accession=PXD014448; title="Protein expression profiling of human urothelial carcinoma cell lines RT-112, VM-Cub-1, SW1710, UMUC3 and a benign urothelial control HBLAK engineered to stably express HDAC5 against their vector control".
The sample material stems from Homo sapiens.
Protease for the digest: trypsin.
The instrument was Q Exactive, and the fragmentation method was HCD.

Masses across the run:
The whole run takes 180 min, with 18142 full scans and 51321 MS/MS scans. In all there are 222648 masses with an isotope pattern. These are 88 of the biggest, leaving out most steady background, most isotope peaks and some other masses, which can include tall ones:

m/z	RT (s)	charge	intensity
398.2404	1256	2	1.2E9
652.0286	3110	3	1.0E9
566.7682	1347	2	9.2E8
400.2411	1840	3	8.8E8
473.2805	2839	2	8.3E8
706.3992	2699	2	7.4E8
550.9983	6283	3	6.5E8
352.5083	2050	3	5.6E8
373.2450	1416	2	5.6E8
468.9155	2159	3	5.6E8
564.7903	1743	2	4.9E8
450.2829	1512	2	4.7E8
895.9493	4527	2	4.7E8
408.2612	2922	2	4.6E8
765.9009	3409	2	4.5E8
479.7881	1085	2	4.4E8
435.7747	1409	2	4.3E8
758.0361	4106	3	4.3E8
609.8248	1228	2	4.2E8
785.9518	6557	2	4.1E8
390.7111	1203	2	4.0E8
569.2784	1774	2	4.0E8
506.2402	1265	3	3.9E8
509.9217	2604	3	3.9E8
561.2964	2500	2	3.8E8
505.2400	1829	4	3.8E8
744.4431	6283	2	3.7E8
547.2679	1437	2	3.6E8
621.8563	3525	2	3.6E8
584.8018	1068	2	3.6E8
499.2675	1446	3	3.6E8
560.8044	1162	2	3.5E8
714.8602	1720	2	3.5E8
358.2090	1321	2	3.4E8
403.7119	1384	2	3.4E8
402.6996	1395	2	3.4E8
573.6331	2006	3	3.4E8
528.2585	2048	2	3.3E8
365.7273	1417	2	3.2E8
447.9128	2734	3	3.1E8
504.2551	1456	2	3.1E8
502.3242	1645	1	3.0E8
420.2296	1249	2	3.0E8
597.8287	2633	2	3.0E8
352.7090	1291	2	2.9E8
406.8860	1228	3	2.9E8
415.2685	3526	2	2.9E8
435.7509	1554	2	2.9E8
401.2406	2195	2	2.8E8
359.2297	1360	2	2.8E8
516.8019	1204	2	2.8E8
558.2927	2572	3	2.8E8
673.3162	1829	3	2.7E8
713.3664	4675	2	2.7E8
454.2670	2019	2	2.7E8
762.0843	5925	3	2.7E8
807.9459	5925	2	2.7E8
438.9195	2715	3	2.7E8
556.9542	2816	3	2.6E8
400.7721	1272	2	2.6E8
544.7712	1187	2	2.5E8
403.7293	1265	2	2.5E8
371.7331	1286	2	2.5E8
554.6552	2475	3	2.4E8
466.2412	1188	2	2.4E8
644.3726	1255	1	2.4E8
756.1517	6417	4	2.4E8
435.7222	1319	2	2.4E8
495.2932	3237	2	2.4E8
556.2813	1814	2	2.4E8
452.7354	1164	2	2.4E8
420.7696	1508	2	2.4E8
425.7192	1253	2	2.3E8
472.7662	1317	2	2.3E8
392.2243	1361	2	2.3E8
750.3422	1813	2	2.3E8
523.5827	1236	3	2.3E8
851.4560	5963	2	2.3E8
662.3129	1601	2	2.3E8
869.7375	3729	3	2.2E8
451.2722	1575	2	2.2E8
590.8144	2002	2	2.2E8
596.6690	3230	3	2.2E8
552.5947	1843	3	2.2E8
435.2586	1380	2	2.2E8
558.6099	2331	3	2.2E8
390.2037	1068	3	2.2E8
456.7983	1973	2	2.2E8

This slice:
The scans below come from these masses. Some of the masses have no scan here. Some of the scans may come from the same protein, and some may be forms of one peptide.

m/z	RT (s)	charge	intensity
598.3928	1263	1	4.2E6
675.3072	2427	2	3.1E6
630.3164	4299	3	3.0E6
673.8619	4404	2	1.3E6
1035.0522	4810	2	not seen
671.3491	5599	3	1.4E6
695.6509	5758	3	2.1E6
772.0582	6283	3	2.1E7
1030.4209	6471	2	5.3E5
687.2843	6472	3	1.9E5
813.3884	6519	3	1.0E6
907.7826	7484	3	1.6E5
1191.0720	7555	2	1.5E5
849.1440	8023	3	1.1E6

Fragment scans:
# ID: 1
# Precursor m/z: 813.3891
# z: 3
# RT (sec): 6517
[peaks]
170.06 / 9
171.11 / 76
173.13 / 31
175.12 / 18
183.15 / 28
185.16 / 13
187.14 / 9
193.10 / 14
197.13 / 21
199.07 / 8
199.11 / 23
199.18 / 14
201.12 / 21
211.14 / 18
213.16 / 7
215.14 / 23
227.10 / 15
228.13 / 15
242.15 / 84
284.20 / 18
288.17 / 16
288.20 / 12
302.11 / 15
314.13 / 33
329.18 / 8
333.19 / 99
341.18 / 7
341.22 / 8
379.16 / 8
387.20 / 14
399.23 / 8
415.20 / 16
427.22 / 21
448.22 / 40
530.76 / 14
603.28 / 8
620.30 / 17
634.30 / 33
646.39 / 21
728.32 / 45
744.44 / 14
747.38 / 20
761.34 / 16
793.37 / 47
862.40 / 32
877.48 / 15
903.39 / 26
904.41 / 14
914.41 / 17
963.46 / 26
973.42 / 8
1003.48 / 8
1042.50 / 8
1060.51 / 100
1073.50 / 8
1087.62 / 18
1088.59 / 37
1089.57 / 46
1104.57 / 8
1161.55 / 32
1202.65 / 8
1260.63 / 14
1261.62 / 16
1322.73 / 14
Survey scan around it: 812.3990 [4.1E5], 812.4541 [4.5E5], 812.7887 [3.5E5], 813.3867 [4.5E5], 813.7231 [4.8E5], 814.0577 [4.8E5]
Match: [Carbamidomethyl]-GILQYDMWNVTPTDLWDWK (prob. 0.40) or GILQYDM[Carbamidomethyl]WNVTPTDLWDWK (prob. 0.10) or other (prob. 0.50)
From: Ribonucleoside-diphosphate reductase large subunit (RRM1, P23921), if the peptide is right
Fragment matches (best match): b2 = 228.13; internal PTD = 314.13; y2 = 333.19; b3 = 341.22; internal VTPT = 399.23; internal DLW = 415.20; internal PTDL = 427.22; y3 = 448.22; y8 2+ = 530.76; y4 = 634.30; internal PTDLWD = 728.32; y5 = 747.38; y6 = 862.40; y7 = 963.46; y8-H2O = 1042.50; y8 = 1060.51; y9 = 1161.55; y10 = 1260.63

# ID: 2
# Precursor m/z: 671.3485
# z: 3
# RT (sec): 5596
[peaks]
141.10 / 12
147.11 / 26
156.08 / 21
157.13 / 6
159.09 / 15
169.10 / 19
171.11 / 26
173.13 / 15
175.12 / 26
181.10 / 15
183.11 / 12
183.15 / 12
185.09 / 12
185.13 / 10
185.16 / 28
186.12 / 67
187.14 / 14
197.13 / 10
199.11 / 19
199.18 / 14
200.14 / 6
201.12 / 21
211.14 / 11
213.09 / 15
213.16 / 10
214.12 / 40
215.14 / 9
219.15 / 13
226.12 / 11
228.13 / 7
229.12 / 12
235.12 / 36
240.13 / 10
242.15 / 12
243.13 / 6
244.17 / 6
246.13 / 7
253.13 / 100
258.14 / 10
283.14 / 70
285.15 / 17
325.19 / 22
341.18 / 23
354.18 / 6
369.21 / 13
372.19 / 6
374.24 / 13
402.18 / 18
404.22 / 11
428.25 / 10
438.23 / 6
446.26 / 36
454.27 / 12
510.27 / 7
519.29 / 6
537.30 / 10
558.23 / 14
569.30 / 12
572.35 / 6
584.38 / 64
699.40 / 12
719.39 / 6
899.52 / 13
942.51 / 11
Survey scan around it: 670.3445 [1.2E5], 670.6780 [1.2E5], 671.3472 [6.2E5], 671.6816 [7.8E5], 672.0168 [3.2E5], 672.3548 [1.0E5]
Match: FYPDKIDYASLDPLNIK (prob. 0.90)
From: EH domain-binding protein 1-like protein 1 (EHBP1L1, Q8N3D4)
Fragment matches: y1 = 147.11; y4 2+ = 244.17; a2 = 283.14; y3 = 374.24; y5 = 584.38; y6 = 699.40; y8 = 899.52

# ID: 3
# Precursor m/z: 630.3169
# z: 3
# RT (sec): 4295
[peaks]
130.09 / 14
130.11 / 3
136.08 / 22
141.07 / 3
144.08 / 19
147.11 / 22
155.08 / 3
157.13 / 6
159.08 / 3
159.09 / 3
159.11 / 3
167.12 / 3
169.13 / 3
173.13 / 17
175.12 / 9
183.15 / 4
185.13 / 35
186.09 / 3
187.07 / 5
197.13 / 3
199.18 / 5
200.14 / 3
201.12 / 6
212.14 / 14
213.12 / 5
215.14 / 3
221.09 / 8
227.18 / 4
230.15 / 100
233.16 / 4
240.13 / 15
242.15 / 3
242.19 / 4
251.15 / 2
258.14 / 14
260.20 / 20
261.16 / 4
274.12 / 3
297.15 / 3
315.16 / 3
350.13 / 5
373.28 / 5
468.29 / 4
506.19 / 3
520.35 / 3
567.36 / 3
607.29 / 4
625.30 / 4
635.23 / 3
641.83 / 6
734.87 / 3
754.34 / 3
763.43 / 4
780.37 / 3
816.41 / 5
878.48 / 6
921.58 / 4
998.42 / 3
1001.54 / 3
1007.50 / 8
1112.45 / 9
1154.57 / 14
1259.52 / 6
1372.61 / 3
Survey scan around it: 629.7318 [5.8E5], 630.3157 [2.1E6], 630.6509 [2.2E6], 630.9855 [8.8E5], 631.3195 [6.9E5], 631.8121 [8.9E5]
Match: [Carbamidomethyl]-SIYGEKFEDENFILK (prob. 0.75) or other (prob. 0.25)
From: Peptidyl-prolyl cis-trans isomerase A (PPIA, P62937), if the peptide is right
Fragment matches: y1-NH3 = 130.09; immonium Y = 136.08; y1 = 147.11; internal GE-CO = 159.08; internal GE = 187.07; internal IL-CO = 199.18; internal YG = 221.09; internal IL = 227.18; a2 = 230.15; internal FI-CO = 233.16; b2-H2O = 240.13; y2-H2O = 242.19; b2 = 258.14; y2 = 260.20; internal FI = 261.16; internal GEK-H2O = 297.15; internal GEK = 315.16; internal YGE = 350.13; y3 = 373.28; internal DENF = 506.19; y4 = 520.35; y10 2+ = 641.83; y12 2+ = 734.87; y6 = 763.43; y13 2+ = 816.41; y8 = 1007.50; y9 = 1154.57

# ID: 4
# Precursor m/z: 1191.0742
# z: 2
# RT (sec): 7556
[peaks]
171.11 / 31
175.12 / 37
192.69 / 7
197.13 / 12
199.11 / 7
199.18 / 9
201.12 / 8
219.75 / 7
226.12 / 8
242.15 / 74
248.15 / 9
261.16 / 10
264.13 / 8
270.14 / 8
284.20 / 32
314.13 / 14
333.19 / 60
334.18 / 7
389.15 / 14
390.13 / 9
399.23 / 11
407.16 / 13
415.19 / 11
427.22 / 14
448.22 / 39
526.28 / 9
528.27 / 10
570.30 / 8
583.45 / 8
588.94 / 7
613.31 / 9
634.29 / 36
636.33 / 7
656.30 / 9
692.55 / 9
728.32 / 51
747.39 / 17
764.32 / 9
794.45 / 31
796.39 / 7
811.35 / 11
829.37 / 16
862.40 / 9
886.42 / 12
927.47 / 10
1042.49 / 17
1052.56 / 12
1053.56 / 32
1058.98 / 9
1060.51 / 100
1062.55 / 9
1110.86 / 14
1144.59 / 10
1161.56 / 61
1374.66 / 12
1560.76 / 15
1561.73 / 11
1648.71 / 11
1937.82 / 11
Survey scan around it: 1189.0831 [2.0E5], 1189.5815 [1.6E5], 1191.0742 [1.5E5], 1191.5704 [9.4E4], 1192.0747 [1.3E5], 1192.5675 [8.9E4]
Match: GILQYDMWNVTPTDLWDWK (prob. 0.99)
From: Ribonucleoside-diphosphate reductase large subunit (RRM1, P23921)
Fragment matches: b2 = 171.11; internal TP = 199.11; internal VT = 201.12; internal LQ = 242.15; b3 = 284.20; internal PTD = 314.13; y2 = 333.19; internal VTPT = 399.23; internal QYD = 407.16; internal PTDL = 427.22; y3 = 448.22; y4 = 634.29; internal PTDLWD = 728.32; y5 = 747.39; y6 = 862.40; y8-H2O = 1042.49; y8 = 1060.51; y9 = 1161.56; y11 = 1374.66; y12 = 1560.76

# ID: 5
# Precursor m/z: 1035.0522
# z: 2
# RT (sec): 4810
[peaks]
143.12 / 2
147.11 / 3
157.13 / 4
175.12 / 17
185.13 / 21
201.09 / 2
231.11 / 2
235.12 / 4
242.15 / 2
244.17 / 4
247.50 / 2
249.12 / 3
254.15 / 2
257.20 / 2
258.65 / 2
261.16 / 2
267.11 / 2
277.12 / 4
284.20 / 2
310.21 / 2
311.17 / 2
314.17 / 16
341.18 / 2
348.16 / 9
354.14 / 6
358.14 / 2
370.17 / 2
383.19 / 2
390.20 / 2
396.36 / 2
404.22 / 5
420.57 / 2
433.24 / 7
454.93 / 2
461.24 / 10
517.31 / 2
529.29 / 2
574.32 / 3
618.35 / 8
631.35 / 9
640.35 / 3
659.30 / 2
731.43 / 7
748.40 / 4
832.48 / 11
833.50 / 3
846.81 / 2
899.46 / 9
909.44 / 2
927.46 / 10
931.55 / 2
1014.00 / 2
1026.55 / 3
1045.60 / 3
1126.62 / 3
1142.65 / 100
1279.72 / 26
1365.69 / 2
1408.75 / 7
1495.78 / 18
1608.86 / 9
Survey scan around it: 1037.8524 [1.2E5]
Match: LAEFLSEHPNVTLTISAAR (prob. 0.99)
From: DNA dC->dU-editing enzyme APOBEC-3B (APOBEC3B, Q9UH17)
Fragment matches: a2 = 157.13; y1 = 175.12; b2 = 185.13; internal AE = 201.09; internal HP = 235.12; internal EF-CO = 249.12; internal EH = 267.11; internal EF = 277.12; internal PNV = 311.17; b3 = 314.17; internal AEF = 348.16; internal SEH = 354.14; internal EFL = 390.20; y4 = 404.22; a4 = 433.24; b4 = 461.24; y5 = 517.31; b5 = 574.32; y6 = 618.35; y12-H2O 2+ = 631.35; y12 2+ = 640.35; y7 = 731.43; y14 2+ = 748.40; y8 = 832.48; a8 = 899.46; b8-H2O = 909.44; b8 = 927.46; y9 = 931.55; prec-NH3 2+ = 1026.55; y10 = 1045.60; y11 = 1142.65; y12 = 1279.72; y13 = 1408.75; y14 = 1495.78; y15 = 1608.86

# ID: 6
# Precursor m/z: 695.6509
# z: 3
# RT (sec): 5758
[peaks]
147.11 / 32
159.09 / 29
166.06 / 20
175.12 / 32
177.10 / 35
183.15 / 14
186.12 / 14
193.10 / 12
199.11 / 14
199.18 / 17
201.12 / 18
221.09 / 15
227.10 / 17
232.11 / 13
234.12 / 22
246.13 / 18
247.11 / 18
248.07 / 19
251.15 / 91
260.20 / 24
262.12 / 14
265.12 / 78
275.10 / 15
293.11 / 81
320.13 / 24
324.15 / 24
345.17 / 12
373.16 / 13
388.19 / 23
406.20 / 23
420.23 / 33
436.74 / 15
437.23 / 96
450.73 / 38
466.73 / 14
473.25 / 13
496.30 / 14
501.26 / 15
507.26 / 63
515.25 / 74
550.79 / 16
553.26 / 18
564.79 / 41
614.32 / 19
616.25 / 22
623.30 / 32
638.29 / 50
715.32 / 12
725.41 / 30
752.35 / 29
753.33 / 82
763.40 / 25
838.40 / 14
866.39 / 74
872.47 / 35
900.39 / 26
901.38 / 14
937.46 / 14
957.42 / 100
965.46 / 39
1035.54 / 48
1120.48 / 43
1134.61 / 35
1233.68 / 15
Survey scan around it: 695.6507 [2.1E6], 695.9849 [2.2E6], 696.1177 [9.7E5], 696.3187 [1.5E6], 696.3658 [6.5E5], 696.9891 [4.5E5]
Match: IHWWENVYGFDMSC[Carbamidomethyl]IK (prob. 0.99)
From: Protein arginine N-methyltransferase 1 (PRMT1, Q99873)
Fragment matches: y1 = 147.11; immonium W = 159.09; internal YG-CO = 193.10; internal YG = 221.09; internal SC[Carbamidomethyl] = 248.07; b2 = 251.15; y2 = 260.20; internal GFD = 320.13; internal HW = 324.15; internal WW-CO = 345.17; internal WW = 373.16; y3 = 420.23; b3 = 437.23; y4 = 507.26; internal WWEN = 616.25; b11-H2O 2+ = 715.32; b5 = 752.35; y6 = 753.33; a6 = 838.40; b6 = 866.39; y7 = 900.39; a7 = 937.46; y8 = 957.42; b7 = 965.46; y9 = 1120.48

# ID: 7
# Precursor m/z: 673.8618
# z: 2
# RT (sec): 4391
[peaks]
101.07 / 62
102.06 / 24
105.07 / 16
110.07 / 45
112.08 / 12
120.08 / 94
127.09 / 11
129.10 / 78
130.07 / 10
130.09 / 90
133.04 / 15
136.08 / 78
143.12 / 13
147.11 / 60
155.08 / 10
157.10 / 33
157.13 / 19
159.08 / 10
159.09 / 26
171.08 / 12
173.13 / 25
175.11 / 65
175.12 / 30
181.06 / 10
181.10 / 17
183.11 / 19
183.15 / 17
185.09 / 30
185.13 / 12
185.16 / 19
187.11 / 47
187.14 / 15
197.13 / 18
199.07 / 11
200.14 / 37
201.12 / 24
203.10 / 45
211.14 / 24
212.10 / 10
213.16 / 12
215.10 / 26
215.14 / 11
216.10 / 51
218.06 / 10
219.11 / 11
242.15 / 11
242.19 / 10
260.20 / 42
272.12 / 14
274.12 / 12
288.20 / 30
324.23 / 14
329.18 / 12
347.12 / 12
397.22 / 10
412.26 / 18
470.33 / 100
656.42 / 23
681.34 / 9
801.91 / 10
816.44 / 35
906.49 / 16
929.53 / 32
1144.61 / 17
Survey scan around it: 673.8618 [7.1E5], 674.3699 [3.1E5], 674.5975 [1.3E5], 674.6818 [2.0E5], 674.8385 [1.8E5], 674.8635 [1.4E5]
Match: TTSQLC[Carbamidomethyl]WPLLK (prob. 0.99)
From: Exportin-5 (XPO5, Q9HAV4)
Fragment matches: immonium Q = 101.07; y1-H2O = 129.10; y1-NH3 = 130.09; immonium C(cam) = 133.04; y1 = 147.11; immonium W = 159.09; a2 = 175.11; b2-H2O = 185.09; b2 = 203.10; y2-H2O = 242.19; y2 = 260.20; b3-H2O = 272.12; internal PLL = 324.23; internal SQL = 329.18; internal WPL = 397.22; y4 = 470.33; y5 = 656.42; y6 = 816.44; y7 = 929.53; y9 = 1144.61

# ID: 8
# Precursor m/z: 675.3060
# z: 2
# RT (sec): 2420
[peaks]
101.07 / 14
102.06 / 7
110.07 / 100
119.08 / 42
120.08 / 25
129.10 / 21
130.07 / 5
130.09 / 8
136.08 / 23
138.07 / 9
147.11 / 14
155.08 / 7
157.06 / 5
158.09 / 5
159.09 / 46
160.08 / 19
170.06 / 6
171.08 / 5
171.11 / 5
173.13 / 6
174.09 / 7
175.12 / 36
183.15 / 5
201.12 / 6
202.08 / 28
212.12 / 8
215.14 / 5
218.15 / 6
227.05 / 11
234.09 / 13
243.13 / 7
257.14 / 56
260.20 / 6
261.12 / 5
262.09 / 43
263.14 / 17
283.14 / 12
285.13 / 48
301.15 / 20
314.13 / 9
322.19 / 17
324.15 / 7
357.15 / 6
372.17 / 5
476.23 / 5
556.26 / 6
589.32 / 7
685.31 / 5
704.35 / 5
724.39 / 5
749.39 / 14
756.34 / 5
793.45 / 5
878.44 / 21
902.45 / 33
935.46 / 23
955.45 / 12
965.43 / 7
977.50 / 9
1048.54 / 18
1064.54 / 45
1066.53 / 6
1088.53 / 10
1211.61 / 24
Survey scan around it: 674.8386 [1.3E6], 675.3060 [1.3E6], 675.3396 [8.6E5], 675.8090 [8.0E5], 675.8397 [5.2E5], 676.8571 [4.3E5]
Match: TC[Carbamidomethyl]WPTDLEEAK (prob. 0.99)
From: Exportin-5 (XPO5, Q9HAV4)
Fragment matches: immonium E = 102.06; y1-H2O = 129.10; y1-NH3 = 130.09; y1 = 147.11; immonium W = 159.09; y2-NH3 = 201.12; y2 = 218.15; a2 = 234.09; b2 = 262.09; y4 = 476.23; y5 = 589.32; y6 = 704.35; y8 = 902.45; y9 = 1088.53

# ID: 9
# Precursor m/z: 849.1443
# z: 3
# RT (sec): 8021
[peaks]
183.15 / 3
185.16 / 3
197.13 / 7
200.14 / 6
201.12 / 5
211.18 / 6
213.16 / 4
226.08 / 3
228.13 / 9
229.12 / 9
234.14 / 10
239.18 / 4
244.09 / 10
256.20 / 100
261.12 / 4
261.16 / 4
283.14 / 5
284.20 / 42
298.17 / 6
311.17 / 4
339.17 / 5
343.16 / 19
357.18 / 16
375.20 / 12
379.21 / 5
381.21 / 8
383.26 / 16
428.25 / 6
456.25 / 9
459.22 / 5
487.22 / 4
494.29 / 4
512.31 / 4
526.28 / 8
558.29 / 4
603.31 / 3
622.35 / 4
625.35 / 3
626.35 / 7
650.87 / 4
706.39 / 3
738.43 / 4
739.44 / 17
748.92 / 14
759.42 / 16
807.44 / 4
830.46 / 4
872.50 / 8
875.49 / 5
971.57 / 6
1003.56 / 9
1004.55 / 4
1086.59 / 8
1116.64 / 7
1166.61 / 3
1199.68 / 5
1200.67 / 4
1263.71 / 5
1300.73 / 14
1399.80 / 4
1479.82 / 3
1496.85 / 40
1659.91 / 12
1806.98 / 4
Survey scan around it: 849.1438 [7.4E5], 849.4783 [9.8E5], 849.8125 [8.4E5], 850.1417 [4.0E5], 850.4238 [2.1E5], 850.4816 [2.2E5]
Match: [Carbamidomethyl]-IIVENLFYPVTLDVLHQIFSK (prob. 0.75) or other (prob. 0.25)
From: Polypyrimidine tract-binding protein 1 (PTBP1, P26599), if the peptide is right
Fragment matches: internal IV-CO = 185.16; internal PV = 197.13; internal NL-CO = 200.14; internal VT = 201.12; internal IV = 213.16; internal EN-H2O = 226.08; internal NL = 228.13; internal VE = 229.12; y2 = 234.14; internal EN = 244.09; a2 = 256.20; internal YP = 261.12; internal LF = 261.16; b2 = 284.20; internal PVT = 298.17; internal ENL-H2O = 339.17; internal VEN = 343.16; internal ENL = 357.18; internal NLF = 375.20; internal LHQ = 379.21; y3 = 381.21; b3 = 383.26; internal IVEN = 456.25; y4 = 494.29; b4 = 512.31; internal PVTLD = 526.28; y5 = 622.35; internal PVTLDV = 625.35; b5 = 626.35; y11 2+ = 650.87; b6 = 739.44; y13 2+ = 748.92; y6 = 759.42; y14 2+ = 830.46; y7 = 872.50; y8 = 971.57; y9 = 1086.59; y10 = 1199.68; y11 = 1300.73; y12 = 1399.80; y13-NH3 = 1479.82; y13 = 1496.85; y14 = 1659.91; y15 = 1806.98

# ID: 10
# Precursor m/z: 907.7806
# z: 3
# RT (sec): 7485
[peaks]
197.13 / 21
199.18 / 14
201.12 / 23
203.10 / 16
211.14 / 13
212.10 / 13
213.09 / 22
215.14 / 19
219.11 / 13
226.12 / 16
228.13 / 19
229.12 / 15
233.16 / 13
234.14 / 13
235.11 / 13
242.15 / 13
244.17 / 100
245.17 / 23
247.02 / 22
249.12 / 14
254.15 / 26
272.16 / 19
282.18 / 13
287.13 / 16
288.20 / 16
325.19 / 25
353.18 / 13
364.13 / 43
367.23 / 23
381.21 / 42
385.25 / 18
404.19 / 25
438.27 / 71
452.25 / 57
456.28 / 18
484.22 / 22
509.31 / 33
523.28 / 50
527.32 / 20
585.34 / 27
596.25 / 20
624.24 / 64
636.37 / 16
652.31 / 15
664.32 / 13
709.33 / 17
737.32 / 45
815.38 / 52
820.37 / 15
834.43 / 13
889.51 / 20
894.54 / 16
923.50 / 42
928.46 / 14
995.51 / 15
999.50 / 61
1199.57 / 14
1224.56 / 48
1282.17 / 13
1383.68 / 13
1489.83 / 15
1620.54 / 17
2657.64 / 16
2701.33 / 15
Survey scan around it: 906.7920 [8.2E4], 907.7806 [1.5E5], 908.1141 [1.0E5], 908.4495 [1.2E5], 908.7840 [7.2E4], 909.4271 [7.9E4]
Match: [Gln->pyro-Glu]-QHDPYITSIADLTGQVALYTFC[Carbamidomethyl]PK (prob. 0.90)
From: mRNA-decapping enzyme 1A (DCP1A, Q9NPI6)
Fragment matches: y2 = 244.17; internal SIA-H2O = 254.15; internal SIA = 272.16; internal TGQ = 287.13; b3 = 364.13; y3 = 404.19; a5 = 596.25; b5 = 624.24; y5 = 652.31; a6 = 709.33; b6 = 737.32; y6 = 815.38; b7-H2O = 820.37; y7 = 928.46; y8 = 999.50; b11 = 1224.56

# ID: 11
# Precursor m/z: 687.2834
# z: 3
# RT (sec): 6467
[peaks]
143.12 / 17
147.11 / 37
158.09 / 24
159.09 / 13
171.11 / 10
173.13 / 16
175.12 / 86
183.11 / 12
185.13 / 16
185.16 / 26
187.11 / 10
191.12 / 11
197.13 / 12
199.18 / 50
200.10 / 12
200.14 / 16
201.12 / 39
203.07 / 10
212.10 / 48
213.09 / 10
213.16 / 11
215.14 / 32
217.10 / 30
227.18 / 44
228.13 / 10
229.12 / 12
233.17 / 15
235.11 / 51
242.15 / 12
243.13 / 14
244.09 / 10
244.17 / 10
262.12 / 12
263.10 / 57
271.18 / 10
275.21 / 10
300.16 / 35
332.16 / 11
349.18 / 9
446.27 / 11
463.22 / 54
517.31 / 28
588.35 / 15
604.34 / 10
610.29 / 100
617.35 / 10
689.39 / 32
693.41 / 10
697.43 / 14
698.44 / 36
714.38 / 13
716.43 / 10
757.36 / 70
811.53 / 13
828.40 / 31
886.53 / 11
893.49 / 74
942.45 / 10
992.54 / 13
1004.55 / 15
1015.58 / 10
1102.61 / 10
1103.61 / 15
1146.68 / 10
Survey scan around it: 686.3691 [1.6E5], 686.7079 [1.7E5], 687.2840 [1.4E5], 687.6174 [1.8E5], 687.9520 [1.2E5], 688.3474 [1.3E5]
Match: FDFDSDEDFNAFFNSSR (prob. 0.99)
From: Exportin-5 (XPO5, Q9HAV4)
Fragment matches: y1-NH3 = 158.09; y1 = 175.12; a2 = 235.11; b2 = 263.10; y3-NH3 = 332.16; y3 = 349.18; y4 = 463.22; y5 = 610.29; y6 = 757.36; y7 = 828.40; y8 = 942.45

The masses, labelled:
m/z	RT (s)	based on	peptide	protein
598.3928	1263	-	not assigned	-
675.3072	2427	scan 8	TC[Carbamidomethyl]WPTDLEEAK	XPO5
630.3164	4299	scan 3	[Carbamidomethyl]-SIYGEKFEDENFILK (uncertain)	PPIA, if the peptide is right
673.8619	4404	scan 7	TTSQLC[Carbamidomethyl]WPLLK	XPO5
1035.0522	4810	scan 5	LAEFLSEHPNVTLTISAAR	APOBEC3B
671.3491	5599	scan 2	FYPDKIDYASLDPLNIK	EHBP1L1
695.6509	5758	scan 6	IHWWENVYGFDMSC[Carbamidomethyl]IK	PRMT1
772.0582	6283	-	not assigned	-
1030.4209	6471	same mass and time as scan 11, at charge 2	FDFDSDEDFNAFFNSSR	XPO5
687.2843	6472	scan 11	FDFDSDEDFNAFFNSSR	XPO5
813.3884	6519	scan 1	[Carbamidomethyl]-GILQYDMWNVTPTDLWDWK (only a guess)	RRM1, if the peptide is right
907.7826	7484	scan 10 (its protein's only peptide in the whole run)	[Gln->pyro-Glu]-QHDPYITSIADLTGQVALYTFC[Carbamidomethyl]PK	DCP1A (rests on one peptide)
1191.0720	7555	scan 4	GILQYDMWNVTPTDLWDWK	RRM1
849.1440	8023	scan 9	[Carbamidomethyl]-IIVENLFYPVTLDVLHQIFSK (uncertain)	PTBP1, if the peptide is right

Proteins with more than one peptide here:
- Scans 7, 8 and 11: 3 peptides of Exportin-5 (XPO5, Q9HAV4). These scans cover residues 424-440, 735-745 and 1047-1057 of its 1204 residues.